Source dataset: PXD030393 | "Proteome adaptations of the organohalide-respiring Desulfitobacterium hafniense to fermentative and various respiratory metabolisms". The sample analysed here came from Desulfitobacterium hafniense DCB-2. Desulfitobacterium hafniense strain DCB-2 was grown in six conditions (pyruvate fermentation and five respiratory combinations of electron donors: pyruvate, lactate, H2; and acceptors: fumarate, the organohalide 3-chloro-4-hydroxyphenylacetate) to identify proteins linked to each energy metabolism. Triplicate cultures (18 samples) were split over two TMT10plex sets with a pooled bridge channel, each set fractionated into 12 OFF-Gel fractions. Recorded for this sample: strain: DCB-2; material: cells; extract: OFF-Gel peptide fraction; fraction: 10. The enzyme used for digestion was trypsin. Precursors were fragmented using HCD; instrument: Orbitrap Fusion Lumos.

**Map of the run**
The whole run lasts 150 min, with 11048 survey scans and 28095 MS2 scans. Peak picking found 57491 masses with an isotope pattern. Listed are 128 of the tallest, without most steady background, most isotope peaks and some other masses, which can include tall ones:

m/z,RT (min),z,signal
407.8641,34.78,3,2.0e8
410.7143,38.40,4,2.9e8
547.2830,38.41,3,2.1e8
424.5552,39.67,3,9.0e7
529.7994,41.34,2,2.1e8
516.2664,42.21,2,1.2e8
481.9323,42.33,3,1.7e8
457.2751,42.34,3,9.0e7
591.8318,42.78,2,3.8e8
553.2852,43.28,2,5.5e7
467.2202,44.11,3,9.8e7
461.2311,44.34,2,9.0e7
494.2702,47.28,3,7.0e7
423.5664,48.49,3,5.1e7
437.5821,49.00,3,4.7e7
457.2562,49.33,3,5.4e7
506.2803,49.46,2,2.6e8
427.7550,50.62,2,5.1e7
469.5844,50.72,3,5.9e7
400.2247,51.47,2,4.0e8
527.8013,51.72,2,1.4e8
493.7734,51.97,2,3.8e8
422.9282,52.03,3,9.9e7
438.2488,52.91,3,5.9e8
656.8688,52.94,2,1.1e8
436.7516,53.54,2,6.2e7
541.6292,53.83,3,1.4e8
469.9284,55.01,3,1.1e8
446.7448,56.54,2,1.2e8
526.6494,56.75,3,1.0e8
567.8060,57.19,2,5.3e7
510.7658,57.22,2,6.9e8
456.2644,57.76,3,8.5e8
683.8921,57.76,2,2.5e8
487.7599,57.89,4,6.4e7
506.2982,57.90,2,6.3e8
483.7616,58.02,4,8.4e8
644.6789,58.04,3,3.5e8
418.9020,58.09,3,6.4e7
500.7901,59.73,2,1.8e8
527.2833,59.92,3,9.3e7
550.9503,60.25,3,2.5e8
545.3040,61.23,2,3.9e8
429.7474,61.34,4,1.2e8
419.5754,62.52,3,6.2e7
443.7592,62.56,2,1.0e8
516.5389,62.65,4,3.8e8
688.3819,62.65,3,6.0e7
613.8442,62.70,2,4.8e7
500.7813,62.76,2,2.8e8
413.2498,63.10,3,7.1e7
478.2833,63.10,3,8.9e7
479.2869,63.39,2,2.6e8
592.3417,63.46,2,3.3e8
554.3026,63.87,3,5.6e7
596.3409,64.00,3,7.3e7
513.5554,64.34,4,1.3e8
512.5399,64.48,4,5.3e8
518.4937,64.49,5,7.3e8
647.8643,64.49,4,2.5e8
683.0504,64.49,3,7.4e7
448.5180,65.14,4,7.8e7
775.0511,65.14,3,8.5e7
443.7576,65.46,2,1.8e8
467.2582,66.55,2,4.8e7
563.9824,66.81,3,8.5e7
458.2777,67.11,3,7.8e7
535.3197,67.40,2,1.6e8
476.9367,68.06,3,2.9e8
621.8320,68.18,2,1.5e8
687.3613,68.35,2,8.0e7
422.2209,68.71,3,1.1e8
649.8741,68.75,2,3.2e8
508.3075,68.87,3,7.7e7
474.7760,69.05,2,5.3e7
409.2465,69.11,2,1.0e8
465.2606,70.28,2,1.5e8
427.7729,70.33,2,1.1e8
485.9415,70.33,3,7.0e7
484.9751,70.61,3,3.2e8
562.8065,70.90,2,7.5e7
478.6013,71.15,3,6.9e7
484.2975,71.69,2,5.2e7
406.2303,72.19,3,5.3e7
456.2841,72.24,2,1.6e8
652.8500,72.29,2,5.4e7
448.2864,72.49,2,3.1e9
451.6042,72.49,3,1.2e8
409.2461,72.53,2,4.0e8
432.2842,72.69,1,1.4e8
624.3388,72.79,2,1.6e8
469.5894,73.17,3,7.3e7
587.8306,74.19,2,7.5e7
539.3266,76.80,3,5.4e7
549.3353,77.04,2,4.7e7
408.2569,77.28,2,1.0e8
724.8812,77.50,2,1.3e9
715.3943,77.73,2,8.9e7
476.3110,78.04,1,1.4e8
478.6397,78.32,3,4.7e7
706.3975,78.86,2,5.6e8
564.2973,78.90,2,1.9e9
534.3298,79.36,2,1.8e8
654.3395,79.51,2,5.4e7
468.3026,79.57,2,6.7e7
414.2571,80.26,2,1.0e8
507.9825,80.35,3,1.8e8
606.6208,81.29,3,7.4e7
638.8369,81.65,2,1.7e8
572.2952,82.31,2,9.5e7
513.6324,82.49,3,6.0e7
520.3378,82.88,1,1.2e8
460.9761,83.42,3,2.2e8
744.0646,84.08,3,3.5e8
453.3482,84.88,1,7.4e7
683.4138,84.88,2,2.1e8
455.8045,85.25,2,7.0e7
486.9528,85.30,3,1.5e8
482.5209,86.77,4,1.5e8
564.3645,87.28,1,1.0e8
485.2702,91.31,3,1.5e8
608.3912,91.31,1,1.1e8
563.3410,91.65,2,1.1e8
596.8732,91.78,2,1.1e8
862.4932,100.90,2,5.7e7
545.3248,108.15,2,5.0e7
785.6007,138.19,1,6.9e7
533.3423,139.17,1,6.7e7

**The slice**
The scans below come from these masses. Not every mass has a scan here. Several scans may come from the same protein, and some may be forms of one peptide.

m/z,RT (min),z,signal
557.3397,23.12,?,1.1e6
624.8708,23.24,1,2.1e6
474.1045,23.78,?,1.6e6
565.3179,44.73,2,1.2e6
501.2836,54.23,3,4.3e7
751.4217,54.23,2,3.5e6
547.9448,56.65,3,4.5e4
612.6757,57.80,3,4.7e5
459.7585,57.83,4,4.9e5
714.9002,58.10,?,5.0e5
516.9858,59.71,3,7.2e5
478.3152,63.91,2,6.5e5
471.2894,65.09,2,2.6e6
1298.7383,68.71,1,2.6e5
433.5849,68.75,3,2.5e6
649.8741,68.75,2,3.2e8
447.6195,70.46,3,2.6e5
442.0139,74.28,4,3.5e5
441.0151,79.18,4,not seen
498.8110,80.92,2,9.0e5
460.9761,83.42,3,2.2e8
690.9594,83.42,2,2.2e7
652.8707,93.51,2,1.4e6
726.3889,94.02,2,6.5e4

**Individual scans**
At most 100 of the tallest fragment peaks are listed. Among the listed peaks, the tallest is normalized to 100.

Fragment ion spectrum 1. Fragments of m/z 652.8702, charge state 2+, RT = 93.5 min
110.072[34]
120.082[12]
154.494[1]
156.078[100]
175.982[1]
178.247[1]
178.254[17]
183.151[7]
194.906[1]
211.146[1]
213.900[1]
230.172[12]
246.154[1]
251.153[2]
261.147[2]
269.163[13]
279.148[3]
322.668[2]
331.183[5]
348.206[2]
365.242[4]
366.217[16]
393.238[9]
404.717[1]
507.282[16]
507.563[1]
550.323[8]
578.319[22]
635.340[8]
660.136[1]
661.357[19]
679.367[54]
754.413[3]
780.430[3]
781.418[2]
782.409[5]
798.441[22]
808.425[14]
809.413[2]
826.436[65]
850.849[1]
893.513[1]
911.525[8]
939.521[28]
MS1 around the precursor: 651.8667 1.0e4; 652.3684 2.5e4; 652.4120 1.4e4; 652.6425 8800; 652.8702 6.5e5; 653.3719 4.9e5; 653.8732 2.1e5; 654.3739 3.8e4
Peaks accounted for:
imm H 110.072
imm F 120.082
y1 156.078
internal IP-CO 183.151
internal IP 211.146
tag ion 230.172
y2-H2O 251.153
y2 269.163
y3-H2O 348.206
a1 365.242
y3 366.217
b1 393.238
b2 507.282
a3 550.323
b3 578.319
b4-H2O 661.357
b4 679.367
a5 798.441
b5-H2O 808.425
b5-NH3 809.413
b5 826.436
a6 911.525
b6 939.521
Call: (tmt)-YNATFIPLH [0.99]
Protein: Uroporphyrinogen decarboxylase (URO-D) domain-containing protein (Dhaf_3885, B8FSB3)

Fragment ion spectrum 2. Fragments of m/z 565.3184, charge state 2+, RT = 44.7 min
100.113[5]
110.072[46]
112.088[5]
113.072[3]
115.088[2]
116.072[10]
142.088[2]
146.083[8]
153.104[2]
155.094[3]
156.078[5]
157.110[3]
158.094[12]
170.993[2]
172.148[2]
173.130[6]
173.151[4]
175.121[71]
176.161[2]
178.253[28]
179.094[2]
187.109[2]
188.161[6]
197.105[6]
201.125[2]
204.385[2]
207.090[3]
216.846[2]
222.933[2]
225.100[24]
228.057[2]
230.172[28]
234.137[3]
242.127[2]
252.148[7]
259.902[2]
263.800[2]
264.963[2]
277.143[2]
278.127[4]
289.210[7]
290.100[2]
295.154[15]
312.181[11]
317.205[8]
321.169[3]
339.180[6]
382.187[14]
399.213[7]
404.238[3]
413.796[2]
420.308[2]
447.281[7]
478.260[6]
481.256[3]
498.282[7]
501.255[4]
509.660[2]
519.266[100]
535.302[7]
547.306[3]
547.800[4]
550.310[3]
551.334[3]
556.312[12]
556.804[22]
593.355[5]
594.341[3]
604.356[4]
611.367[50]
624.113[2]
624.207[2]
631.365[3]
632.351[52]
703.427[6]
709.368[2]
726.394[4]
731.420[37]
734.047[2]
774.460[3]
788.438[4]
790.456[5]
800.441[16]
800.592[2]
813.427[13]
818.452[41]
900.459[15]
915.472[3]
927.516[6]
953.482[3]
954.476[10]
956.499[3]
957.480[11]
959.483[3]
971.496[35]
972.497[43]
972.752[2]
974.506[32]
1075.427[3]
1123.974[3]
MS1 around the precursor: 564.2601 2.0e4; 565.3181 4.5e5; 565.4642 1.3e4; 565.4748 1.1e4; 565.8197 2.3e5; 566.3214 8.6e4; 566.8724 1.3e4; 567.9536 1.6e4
Peaks accounted for:
imm H 110.072
imm R-NH3 112.088
y1-H2O 157.110
y1-NH3 158.094
y1 175.121
internal VS 187.109
internal SH-CO 197.105
internal SH-H2O 207.090
internal SH 225.100
tag ion 230.172
a1 289.210
y2-NH3 295.154
y2 312.181
b1 317.205
y3-NH3 382.187
y3 399.213
b2 404.238
b7^2 478.260
y4-NH3 481.256
y4 498.282
b3-H2O 501.255
b3 519.266
parent-H2O^2 556.312
parent-NH3^2 556.804
y5-H2O 593.355
y5-NH3 594.341
a4 604.356
y5 611.367
b4 632.351
a5 703.427
y6-NH3 709.368
y6 726.394
b5 731.420
a6 790.456
b6-H2O 800.441
y7 813.427
b6 818.452
Call: (tmt)-SSDIVSHR [0.99]
Protein: AAA ATPase (Dhaf_2031, B8FRF3)

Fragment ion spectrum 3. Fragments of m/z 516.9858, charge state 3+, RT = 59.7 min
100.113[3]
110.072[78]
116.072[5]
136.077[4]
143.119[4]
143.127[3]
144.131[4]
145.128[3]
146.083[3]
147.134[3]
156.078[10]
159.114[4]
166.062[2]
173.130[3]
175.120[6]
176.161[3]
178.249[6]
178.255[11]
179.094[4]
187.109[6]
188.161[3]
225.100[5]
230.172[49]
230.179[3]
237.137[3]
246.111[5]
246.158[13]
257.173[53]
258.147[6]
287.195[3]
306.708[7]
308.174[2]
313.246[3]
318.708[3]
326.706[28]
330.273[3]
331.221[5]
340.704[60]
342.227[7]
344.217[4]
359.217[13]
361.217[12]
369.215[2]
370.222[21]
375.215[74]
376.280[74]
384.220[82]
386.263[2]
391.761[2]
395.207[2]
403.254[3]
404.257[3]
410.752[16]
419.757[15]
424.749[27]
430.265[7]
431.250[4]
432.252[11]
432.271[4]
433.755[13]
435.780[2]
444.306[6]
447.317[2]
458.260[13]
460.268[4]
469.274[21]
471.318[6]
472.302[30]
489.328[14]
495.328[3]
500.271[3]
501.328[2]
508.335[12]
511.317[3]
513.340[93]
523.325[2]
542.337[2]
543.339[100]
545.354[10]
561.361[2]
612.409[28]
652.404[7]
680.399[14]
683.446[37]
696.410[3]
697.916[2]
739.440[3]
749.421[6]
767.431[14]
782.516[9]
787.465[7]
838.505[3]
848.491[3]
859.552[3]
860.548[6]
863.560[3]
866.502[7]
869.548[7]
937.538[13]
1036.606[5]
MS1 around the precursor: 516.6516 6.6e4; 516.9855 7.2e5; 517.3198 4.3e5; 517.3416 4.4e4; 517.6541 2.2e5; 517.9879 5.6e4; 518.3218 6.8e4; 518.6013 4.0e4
Peaks accounted for:
imm H 110.072
internal SV-CO 159.114
internal SV 187.109
internal HS 225.100
tag ion 230.172
internal VH 237.137
y2^2 257.173
internal SVA 258.147
y3^2 306.708
internal AVH 308.174
a1 331.221
b4^2 340.704
y4^2 342.227
b1 359.217
b5-H2O^2 375.215
y1 376.280
b5^2 384.220
y5^2 391.761
internal AHSV 395.207
b6-H2O^2 424.749
b6^2 433.755
a2 444.306
b7-H2O^2 460.268
b7^2 469.274
b2 472.302
y2-H2O 495.328
y2 513.340
b3 543.339
y3 612.409
a4 652.404
b4 680.399
y4 683.446
a5 739.440
b5-H2O 749.421
b5 767.431
y5 782.516
a6 838.505
b6-H2O 848.491
b6 866.502
y6 869.548
b7 937.538
b8 1036.606
Call: (tmt)-ELAHSVAVHK(tmt) [0.99]
Protein: VanW family protein (Dhaf_1773, B8FQ05)

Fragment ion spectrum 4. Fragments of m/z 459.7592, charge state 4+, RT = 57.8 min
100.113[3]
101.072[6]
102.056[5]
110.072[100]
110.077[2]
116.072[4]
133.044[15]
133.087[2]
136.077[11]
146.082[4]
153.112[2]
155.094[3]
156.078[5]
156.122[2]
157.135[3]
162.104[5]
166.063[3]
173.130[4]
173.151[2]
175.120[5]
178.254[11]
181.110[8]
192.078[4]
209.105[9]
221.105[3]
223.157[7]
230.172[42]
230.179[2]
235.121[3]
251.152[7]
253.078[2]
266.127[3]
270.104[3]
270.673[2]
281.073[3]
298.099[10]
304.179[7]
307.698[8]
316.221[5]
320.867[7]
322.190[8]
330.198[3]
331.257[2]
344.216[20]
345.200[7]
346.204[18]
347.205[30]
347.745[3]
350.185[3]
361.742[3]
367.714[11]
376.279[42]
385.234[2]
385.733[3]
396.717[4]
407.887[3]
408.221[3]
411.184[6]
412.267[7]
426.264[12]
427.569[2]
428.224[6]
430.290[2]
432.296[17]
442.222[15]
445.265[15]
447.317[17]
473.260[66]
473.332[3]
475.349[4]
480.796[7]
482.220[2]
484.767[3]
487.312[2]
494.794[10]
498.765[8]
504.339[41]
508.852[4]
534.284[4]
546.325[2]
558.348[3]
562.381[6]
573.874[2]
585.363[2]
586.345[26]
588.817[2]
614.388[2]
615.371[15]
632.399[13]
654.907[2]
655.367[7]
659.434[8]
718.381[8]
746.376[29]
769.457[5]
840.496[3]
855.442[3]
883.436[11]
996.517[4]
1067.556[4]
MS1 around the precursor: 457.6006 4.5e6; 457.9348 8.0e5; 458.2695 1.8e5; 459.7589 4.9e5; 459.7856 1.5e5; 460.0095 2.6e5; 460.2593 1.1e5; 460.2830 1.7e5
Peaks accounted for:
imm Q 101.072
imm E 102.056
imm H 110.072
imm C(cam) 133.044
internal AH-CO 181.110
internal AH 209.105
internal HL-CO 223.157
tag ion 230.172
internal HL 251.152
internal HQ 266.127
internal C(cam)H-CO 270.104
internal C(cam)H 298.099
a1 316.221
internal HLA 322.190
b1 344.216
y1 376.279
y5^2 385.234
internal IC(cam)H 411.184
y2-NH3 430.290
b5^2 442.222
a2 445.265
y2 447.317
b2 473.260
internal C(cam)HLA 482.220
y3-NH3 487.312
b6^2 498.765
y3 504.339
b7^2 534.284
a3 558.348
b3 586.345
y4-H2O 614.388
y4-NH3 615.371
y4 632.399
a4 718.381
b4 746.376
y5 769.457
y6 840.496
a5 855.442
b5 883.436
b6 996.517
b7 1067.556
Call: (tmt)-NEIC(cam)HLAHQGAK(tmt) [0.99]
Protein: Aspartokinase (Dhaf_3659, B8FQY9)

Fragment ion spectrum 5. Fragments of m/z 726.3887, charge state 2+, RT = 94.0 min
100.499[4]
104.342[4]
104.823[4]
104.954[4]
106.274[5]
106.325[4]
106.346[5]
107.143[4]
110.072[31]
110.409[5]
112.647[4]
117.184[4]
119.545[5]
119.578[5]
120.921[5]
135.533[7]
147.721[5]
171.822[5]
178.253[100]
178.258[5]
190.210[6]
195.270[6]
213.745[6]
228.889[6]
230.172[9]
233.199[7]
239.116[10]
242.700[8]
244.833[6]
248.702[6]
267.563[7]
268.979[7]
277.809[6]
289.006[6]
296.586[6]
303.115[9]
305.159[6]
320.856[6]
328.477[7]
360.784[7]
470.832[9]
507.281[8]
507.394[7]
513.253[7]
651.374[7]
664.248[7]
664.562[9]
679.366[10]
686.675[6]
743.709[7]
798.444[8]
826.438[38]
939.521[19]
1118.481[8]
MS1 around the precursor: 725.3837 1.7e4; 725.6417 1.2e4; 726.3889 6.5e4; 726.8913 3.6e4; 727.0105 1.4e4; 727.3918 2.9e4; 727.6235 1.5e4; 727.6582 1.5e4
Compared with scan 1, the neutral mass is about 147.04 Da heavier. Recurring here: scan 1's b2, b4, b5 and b6. Moved by the same mass: scan 1's y1 to 303.115 (y2 here), y3 to 513.253 (y4 here).
Peaks accounted for:
imm H 110.072
tag ion 230.172
y2 303.115
b2 507.281
y4 513.253
a4 651.374
b4 679.366
a5 798.444
b5 826.438
b6 939.521
Call: (tmt)-YNATFIPLH(ox)M [0.55]; or (tmt)-YNATFIPLHM(ox) [0.40]
Protein: Uroporphyrinogen decarboxylase (URO-D) domain-containing protein (Dhaf_3885, B8FSB3)

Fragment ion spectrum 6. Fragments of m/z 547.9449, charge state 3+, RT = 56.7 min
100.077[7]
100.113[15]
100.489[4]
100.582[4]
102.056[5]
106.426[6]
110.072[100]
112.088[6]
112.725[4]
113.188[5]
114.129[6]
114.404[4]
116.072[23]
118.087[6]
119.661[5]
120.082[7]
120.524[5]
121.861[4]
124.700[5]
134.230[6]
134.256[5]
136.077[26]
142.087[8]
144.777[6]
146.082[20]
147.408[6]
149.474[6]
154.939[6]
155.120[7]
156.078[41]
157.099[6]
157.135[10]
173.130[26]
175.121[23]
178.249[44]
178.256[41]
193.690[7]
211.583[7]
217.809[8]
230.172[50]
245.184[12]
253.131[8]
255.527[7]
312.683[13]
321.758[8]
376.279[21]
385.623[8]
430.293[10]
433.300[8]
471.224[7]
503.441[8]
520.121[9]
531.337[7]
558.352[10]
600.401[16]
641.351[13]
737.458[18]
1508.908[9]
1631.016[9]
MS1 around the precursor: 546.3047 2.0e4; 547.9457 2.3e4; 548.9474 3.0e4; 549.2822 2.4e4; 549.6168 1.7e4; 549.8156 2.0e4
Peaks accounted for: nothing assigned
Call: unidentified

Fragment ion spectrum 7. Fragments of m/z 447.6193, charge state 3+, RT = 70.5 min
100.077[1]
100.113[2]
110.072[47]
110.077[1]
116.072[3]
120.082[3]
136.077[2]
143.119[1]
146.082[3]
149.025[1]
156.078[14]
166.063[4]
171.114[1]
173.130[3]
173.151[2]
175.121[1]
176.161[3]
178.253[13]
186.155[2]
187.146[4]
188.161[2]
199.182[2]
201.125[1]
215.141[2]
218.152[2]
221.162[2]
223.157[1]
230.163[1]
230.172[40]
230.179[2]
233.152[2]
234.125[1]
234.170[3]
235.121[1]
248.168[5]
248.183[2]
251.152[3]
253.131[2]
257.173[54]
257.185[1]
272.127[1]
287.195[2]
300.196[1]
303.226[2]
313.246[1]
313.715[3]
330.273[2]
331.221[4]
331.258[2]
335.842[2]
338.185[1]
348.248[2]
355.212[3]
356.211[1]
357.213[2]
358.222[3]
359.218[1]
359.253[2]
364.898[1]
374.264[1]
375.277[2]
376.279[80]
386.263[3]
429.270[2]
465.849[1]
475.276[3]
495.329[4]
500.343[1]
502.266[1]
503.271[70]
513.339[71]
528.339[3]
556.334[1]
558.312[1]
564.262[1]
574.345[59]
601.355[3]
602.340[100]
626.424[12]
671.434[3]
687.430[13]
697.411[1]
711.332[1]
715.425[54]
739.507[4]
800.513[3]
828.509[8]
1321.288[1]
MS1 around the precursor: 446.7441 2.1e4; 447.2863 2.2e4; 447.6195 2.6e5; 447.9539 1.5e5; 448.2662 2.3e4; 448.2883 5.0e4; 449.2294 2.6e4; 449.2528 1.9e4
Peaks accounted for:
imm H 110.072
internal IH-CO 223.157
tag ion 230.172
internal IH 251.152
y2^2 257.173
internal DGV 272.127
a1 303.226
y3^2 313.715
b1 331.221
y1-NH3 359.253
y1 376.279
a3 475.276
y2-H2O 495.329
b3 503.271
y2 513.339
a4 574.345
b4 602.340
y3 626.424
a5 687.430
b5-H2O 697.411
b5 715.425
y4 739.507
a6 800.513
b6 828.509
Call: (tmt)-TDGVLIHK(tmt) [0.99]
Protein: Hydantoinase/oxoprolinase (Dhaf_2734, B8FWE8)

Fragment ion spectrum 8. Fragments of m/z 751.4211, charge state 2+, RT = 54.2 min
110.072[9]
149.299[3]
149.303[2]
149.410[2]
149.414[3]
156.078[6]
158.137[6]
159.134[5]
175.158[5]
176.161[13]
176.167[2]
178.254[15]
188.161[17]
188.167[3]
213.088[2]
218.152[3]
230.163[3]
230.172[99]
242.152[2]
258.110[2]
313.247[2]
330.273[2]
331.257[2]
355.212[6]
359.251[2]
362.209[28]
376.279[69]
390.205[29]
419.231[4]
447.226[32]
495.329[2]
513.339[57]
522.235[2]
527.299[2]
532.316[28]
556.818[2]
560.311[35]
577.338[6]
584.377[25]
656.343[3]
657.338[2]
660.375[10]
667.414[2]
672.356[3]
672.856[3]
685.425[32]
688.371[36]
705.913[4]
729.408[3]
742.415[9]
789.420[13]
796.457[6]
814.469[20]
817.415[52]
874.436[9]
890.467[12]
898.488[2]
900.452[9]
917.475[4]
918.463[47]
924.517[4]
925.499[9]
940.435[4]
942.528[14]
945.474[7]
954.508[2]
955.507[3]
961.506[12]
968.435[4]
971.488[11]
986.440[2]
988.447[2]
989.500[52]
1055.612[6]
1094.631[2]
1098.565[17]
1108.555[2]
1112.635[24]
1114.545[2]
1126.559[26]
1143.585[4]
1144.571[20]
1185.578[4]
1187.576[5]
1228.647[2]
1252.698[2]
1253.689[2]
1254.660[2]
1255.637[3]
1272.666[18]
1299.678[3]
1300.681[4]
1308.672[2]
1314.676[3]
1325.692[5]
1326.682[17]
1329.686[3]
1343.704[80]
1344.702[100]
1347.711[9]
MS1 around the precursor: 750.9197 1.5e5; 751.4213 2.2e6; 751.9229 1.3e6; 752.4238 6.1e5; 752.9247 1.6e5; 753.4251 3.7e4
Peaks accounted for:
imm H 110.072
tag ion 230.172
internal LQ 242.152
internal QE 258.110
y1-NH3 359.251
a1 362.209
y1 376.279
b1 390.205
a2 419.231
b2 447.226
y2-H2O 495.329
y2 513.339
a3 532.316
y8^2 556.818
b3 560.311
y3 584.377
a4 660.375
y4-H2O 667.414
y4 685.425
b4 688.371
parent-H2O^2 742.415
a5 789.420
y5-H2O 796.457
y5 814.469
b5 817.415
a6 890.467
b6-H2O 900.452
b6 918.463
y6-H2O 924.517
y6-NH3 925.499
y6 942.528
a7 961.506
b7-H2O 971.488
b7 989.500
y7 1055.612
y8-H2O 1094.631
a8 1098.565
b8-H2O 1108.555
y8 1112.635
b8 1126.559
Call: (tmt)-C(cam)GLQETAHK(tmt) [0.99]
Protein: FMN-binding domain protein (Dhaf_0738, B8FW16)

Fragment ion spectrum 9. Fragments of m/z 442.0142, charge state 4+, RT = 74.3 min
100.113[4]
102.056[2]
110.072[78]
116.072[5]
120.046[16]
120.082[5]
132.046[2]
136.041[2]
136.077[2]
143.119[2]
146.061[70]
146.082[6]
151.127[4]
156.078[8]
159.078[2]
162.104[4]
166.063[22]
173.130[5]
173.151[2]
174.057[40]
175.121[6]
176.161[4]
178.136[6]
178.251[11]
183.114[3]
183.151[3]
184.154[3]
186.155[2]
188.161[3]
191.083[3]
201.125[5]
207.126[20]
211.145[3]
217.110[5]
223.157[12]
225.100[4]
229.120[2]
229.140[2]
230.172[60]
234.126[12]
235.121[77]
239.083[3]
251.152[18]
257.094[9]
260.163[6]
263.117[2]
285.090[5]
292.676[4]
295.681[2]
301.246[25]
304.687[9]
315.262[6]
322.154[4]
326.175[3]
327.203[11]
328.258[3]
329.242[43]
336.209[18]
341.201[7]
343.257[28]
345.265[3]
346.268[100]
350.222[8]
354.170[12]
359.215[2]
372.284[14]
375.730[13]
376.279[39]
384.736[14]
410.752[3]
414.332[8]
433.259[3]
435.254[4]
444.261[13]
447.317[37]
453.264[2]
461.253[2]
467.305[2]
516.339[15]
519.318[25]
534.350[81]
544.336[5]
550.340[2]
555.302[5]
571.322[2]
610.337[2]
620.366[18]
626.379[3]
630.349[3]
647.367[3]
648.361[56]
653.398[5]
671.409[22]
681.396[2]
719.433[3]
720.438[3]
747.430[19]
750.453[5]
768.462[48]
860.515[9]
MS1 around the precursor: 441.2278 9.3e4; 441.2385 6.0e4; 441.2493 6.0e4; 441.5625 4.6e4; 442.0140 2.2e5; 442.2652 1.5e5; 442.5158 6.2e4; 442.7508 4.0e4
Peaks accounted for:
imm E 102.056
imm H 110.072
internal SA 159.078
internal EV-CO 201.125
internal HP-CO 207.126
internal LH-CO 223.157
internal HS 225.100
internal EV 229.120
tag ion 230.172
internal HP 235.121
internal LH 251.152
a1 301.246
internal PHS 322.154
y4-H2O^2 327.203
b1 329.242
y4^2 336.209
internal VLH 350.222
y5-H2O^2 375.730
y1 376.279
y5^2 384.736
y6-H2O^2 444.261
y2 447.317
y6^2 453.264
y3-H2O 516.339
b2 519.318
y3 534.350
y8-H2O^2 550.340
a3 620.366
b3-H2O 630.349
b3 648.361
y4-H2O 653.398
y4 671.409
a4 719.433
b4 747.430
y5-H2O 750.453
y5 768.462
b5 860.515
Call: (tmt)-VW(kyn)EVLHPHSAK(tmt) [0.90]
Protein: Hydantoinase/oxoprolinase (Dhaf_2734, B8FWE8)

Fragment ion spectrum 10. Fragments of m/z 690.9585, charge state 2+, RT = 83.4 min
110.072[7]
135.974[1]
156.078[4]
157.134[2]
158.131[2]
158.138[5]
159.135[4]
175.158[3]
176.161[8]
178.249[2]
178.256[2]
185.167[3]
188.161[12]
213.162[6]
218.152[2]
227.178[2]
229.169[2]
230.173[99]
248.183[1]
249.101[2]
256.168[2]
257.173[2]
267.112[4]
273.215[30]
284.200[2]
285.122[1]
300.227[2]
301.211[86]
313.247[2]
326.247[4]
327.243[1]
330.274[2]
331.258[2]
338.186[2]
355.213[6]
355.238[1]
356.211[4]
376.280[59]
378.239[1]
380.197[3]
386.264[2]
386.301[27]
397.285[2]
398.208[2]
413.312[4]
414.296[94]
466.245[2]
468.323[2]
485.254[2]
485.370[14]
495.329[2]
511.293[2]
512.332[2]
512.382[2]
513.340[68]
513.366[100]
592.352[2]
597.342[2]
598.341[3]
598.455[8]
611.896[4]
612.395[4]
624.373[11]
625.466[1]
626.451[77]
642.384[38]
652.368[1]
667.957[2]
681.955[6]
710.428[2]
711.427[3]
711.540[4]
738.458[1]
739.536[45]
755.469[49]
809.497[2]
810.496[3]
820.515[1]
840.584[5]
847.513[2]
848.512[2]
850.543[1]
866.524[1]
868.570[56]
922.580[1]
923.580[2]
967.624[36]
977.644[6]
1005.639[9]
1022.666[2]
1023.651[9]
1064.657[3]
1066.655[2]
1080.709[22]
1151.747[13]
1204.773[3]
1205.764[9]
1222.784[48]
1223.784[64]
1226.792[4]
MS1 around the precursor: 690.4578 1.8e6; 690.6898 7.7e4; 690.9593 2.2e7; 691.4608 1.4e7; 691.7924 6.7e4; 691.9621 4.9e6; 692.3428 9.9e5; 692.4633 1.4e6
Peaks accounted for:
imm H 110.072
internal IV-CO 185.167
internal IV 213.162
internal IL 227.178
tag ion 230.173
internal EH-H2O 249.101
internal EH 267.112
a1 273.215
b1 301.211
internal IVI 326.247
y1 376.280
y4^2 378.239
internal LEH 380.197
a2 386.301
b2 414.296
a3 485.370
y2-H2O 495.329
y2 513.340
b3 513.366
a4 598.455
y3-H2O 624.373
b4 626.451
y3 642.384
parent-H2O^2 681.955
a5 711.540
b5 739.536
y4 755.469
y5-H2O 850.543
y6 967.624
a7 977.644
b7 1005.639
y7 1080.709
Call: (tmt)-AIVILEHK(tmt) [0.99]
Protein: FMN-binding domain protein (Dhaf_0738, B8FW16)

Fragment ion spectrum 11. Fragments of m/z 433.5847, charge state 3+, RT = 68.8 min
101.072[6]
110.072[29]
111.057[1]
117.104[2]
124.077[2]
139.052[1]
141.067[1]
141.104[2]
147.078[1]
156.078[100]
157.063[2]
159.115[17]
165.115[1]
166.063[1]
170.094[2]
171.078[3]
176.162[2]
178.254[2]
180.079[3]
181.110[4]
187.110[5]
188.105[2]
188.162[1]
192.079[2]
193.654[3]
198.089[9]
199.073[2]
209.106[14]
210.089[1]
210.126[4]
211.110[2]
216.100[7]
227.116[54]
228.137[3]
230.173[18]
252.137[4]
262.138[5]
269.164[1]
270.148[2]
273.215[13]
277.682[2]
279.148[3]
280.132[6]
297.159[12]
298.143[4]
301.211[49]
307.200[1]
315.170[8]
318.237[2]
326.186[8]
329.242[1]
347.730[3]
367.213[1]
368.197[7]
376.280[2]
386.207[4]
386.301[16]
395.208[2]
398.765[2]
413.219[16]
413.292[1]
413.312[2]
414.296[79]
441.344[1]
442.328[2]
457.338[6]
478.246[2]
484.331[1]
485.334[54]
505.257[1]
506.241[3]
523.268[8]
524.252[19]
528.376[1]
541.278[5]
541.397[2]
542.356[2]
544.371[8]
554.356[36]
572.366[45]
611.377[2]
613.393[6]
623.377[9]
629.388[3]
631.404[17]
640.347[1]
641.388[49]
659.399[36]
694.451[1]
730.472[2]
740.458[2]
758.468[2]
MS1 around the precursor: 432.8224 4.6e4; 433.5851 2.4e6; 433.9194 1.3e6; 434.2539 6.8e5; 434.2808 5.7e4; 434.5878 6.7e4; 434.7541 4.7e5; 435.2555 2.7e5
Peaks accounted for:
imm Q 101.072
imm H 110.072
y1 156.078
internal SV-CO 159.115
internal SV 187.110
internal QS-CO 188.105
internal QS-H2O 198.089
y2-H2O 209.106
internal QS 216.100
y2 227.116
internal VQ 228.137
tag ion 230.173
y5-H2O^2 262.138
a1 273.215
internal SVQ-H2O 297.159
b1 301.211
internal SVQ 315.170
y3 326.186
internal QSVA 386.207
a2 386.301
y4-H2O 395.208
y4 413.219
b2 414.296
a3 457.338
b3 485.334
y5-H2O 523.268
y5-NH3 524.252
y5 541.278
a4 544.371
b4-H2O 554.356
b4 572.366
a5 631.404
y6 640.347
b5-H2O 641.388
b5 659.399
a6 730.472
b6-H2O 740.458
b6 758.468
Call: (tmt)-AIASSVQSVAH [0.99]
Protein: FMN-binding domain protein (Dhaf_0738, B8FW16)

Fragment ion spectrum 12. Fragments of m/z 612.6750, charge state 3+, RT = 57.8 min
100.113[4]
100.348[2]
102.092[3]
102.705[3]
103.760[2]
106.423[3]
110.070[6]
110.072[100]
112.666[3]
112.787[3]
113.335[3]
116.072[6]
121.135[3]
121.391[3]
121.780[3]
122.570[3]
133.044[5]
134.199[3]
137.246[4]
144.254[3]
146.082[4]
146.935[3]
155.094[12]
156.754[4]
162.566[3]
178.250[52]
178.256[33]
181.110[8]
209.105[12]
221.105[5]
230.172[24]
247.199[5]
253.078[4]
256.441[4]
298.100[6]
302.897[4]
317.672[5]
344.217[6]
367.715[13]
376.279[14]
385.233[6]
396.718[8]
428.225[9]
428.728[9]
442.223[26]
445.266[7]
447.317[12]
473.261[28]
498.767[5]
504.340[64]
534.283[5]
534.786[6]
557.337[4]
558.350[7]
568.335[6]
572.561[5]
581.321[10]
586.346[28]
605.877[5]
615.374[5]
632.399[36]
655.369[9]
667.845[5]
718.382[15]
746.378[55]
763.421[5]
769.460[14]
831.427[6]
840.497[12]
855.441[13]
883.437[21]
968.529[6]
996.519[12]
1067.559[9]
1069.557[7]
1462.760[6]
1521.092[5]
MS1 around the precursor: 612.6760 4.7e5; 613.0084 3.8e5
Same neutral mass as scan 4, at another charge and at about the same time. The peaks in common include that scan's b7^2, y1, y2, y3, y4, y5, y5^2 and y6.
Peaks accounted for:
imm H 110.072
imm C(cam) 133.044
internal AH-CO 181.110
internal AH 209.105
tag ion 230.172
internal C(cam)H 298.100
b1 344.217
y1 376.279
y5^2 385.233
b5^2 442.223
a2 445.266
y2 447.317
b2 473.261
b6^2 498.767
y3 504.340
b7^2 534.283
b7^2 M+1 534.786
a3 558.350
b3-H2O 568.335
b3 586.346
y4-NH3 615.374
y4 632.399
a4 718.382
b4 746.378
y5 769.460
y6 840.497
a5 855.441
b5 883.437
a6 968.529
b6 996.519
b7 1067.559
Call: (tmt)-NEIC(cam)HLAHQGAK(tmt) [0.99]
Protein: Aspartokinase (Dhaf_3659, B8FQY9)

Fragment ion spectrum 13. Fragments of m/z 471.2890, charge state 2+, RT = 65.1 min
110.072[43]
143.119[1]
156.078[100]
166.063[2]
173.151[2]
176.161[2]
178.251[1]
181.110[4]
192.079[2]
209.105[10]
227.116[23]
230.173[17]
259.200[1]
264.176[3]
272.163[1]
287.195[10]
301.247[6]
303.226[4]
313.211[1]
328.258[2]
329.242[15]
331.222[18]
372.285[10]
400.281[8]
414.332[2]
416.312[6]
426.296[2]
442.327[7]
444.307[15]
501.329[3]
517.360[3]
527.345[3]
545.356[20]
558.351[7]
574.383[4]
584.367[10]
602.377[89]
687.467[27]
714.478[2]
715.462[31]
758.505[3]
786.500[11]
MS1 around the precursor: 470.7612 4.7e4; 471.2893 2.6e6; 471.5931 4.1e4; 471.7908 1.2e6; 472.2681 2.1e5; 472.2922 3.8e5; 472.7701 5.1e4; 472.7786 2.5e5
Peaks accounted for:
imm H 110.072
y1 156.078
y2-H2O 209.105
y2 227.116
tag ion 230.173
internal ITG 272.163
a1 303.226
b1 331.222
a2 416.312
b2-H2O 426.296
b2 444.307
a3 517.360
b3-H2O 527.345
b3 545.356
a4 574.383
b4-H2O 584.367
b4 602.377
a5 687.467
b5 715.462
a6 758.505
b6 786.500
Call: (tmt)-TITGIAH [0.99]
Protein: Aspartokinase (Dhaf_3659, B8FQY9)

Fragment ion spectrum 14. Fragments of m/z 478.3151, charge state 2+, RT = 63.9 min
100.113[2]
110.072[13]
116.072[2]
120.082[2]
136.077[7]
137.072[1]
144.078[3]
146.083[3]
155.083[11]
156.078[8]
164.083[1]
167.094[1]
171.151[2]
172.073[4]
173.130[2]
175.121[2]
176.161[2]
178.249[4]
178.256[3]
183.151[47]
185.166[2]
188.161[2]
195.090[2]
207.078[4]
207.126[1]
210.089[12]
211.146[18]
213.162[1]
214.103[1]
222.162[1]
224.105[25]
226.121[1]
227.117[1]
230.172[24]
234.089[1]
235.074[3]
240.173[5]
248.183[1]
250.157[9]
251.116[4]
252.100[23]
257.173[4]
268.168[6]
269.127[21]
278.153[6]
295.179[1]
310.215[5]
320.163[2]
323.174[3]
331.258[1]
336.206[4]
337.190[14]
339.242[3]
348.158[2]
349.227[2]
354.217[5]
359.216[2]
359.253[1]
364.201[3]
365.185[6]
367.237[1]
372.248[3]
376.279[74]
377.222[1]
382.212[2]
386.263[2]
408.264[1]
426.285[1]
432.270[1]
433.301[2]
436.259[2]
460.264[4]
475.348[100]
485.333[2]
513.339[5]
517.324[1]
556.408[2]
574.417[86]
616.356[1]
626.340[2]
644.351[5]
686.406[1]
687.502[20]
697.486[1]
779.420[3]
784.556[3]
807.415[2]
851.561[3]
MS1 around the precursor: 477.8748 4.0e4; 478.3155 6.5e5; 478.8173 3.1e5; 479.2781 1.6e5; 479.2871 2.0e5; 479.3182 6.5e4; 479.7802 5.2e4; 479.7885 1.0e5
Peaks accounted for:
a2 144.078
internal GP 155.083
b2 172.073
internal PI-CO 183.151
internal IV-CO 185.166
internal PI 211.146
internal IV 213.162
tag ion 230.172
b3-H2O 251.116
b3-NH3 252.100
internal GPI 268.168
b3 269.127
internal PIV 310.215
a4 354.217
y1-NH3 359.253
b4-H2O 364.201
b4-NH3 365.185
internal GPIV 367.237
y1 376.279
b4 382.212
y2 475.348
y3-H2O 556.408
y3 574.417
y4 687.502
y5 784.556
Call: NGPIVVK(tmt) [0.95]
Protein: Urocanate reductase (Dhaf_3960, B8FSI5)

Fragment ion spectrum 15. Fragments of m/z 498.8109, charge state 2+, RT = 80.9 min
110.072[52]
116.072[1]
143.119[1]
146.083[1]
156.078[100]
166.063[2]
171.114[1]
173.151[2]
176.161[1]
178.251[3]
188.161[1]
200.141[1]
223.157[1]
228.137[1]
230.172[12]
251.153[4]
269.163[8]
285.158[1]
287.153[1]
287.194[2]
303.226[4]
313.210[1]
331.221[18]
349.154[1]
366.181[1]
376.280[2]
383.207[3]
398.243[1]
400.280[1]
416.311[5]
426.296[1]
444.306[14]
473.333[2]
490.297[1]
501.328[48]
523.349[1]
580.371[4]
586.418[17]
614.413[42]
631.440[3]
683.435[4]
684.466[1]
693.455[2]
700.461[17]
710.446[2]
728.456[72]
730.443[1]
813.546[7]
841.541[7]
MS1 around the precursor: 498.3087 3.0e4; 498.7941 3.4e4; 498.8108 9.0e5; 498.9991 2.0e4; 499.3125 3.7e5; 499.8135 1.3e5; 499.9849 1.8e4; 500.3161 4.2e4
Peaks accounted for:
imm H 110.072
internal IG-CO 143.119
y1 156.078
internal IG 171.114
internal LN-CO 200.141
internal LN 228.137
tag ion 230.172
y2-H2O 251.153
y2 269.163
internal GLN 285.158
a1 303.226
b1 331.221
y3-NH3 366.181
y3 383.207
internal IGLN 398.243
a2 416.311
b2-H2O 426.296
b2 444.306
a3 473.333
parent-NH3^2 490.297
b3 501.328
a4 586.418
b4 614.413
a5 700.461
b5-H2O 710.446
b5 728.456
a6 813.546
b6 841.541
Call: (tmt)-TIGLNLH [0.99]
Protein: Hydantoinase/oxoprolinase (Dhaf_2734, B8FWE8)

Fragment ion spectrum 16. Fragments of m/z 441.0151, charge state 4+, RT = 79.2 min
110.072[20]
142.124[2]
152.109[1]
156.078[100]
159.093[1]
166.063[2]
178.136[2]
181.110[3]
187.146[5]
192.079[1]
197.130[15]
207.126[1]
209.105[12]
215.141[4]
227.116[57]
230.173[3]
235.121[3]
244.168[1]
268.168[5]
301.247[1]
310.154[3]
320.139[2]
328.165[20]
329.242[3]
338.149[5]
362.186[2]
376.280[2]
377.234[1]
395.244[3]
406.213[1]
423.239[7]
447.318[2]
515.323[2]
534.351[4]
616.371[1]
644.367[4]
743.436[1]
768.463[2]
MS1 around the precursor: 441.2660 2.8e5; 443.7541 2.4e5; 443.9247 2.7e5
Compared with scan 9, this peptide measures about 4.00 Da lighter. Shared peaks include that scan's b1, y1, y2, y3 and y5. Moved by the same mass: that scan's b2 to 515.323, b3 to 644.367, b4 to 743.436.
Peaks accounted for:
imm H 110.072
imm W 159.093
tag ion 230.173
a1 301.247
b1 329.242
y1 376.280
y2 447.318
b2 515.323
y3 534.351
a3 616.371
b3 644.367
b4 743.436
y5 768.463
Call: (tmt)-VWEVLHPHSAK(tmt) [0.90]
Protein: Hydantoinase/oxoprolinase (Dhaf_2734, B8FWE8)

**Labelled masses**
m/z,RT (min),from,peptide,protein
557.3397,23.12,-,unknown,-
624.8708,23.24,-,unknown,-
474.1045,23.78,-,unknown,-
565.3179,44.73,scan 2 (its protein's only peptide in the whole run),(tmt)-SSDIVSHR,AAA ATPase (B8FRF3) (rests on one peptide)
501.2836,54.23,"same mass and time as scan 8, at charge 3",(tmt)-C(cam)GLQETAHK(tmt),FMN-binding domain protein (B8FW16)
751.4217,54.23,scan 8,(tmt)-C(cam)GLQETAHK(tmt),FMN-binding domain protein (B8FW16)
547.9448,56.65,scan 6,unknown,-
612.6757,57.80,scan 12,(tmt)-NEIC(cam)HLAHQGAK(tmt),Aspartokinase (B8FQY9)
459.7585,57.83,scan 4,(tmt)-NEIC(cam)HLAHQGAK(tmt),Aspartokinase (B8FQY9)
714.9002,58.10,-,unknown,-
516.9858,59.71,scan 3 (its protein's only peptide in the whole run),(tmt)-ELAHSVAVHK(tmt),VanW family protein (B8FQ05) (rests on one peptide)
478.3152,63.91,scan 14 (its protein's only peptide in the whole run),NGPIVVK(tmt),Urocanate reductase (B8FSI5) (rests on one peptide)
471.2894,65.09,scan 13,(tmt)-TITGIAH,Aspartokinase (B8FQY9)
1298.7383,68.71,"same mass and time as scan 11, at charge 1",(tmt)-AIASSVQSVAH,FMN-binding domain protein (B8FW16)
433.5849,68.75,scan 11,(tmt)-AIASSVQSVAH,FMN-binding domain protein (B8FW16)
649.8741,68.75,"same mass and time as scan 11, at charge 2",(tmt)-AIASSVQSVAH,FMN-binding domain protein (B8FW16)
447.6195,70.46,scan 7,(tmt)-TDGVLIHK(tmt),Hydantoinase/oxoprolinase (B8FWE8)
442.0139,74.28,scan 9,(tmt)-VW(kyn)EVLHPHSAK(tmt),Hydantoinase/oxoprolinase (B8FWE8)
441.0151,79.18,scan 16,(tmt)-VWEVLHPHSAK(tmt),Hydantoinase/oxoprolinase (B8FWE8)
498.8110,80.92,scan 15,(tmt)-TIGLNLH,Hydantoinase/oxoprolinase (B8FWE8)
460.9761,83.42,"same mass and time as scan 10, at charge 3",(tmt)-AIVILEHK(tmt),FMN-binding domain protein (B8FW16)
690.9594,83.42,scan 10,(tmt)-AIVILEHK(tmt),FMN-binding domain protein (B8FW16)
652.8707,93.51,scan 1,(tmt)-YNATFIPLH,Uroporphyrinogen decarboxylase (URO-D) domain-containing protein (B8FSB3)
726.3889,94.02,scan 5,(tmt)-YNATFIPLH(ox)M (site uncertain),Uroporphyrinogen decarboxylase (URO-D) domain-containing protein (B8FSB3)

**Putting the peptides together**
- Scans 1 and 5: 2 peptides of Uroporphyrinogen decarboxylase (URO-D) domain-containing protein (Dhaf_3885, B8FSB3). These scans cover residues 231-240 of its 381 residues.
- Scans 4, 12 and 13: 2 peptides of Aspartokinase (Dhaf_3659, B8FQY9). These scans cover residues 203-214 and 263-269 of its 409 residues.
- Scans 7, 9, 15 and 16: 3 peptides of Hydantoinase/oxoprolinase (Dhaf_2734, B8FWE8). These scans cover residues 14-21, 407-417 and 512-518 of its 559 residues.
- Scans 8, 10 and 11: 3 peptides of FMN-binding domain protein (Dhaf_0738, B8FW16). These scans cover residues 92-99, 144-154 and 269-277 of its 392 residues.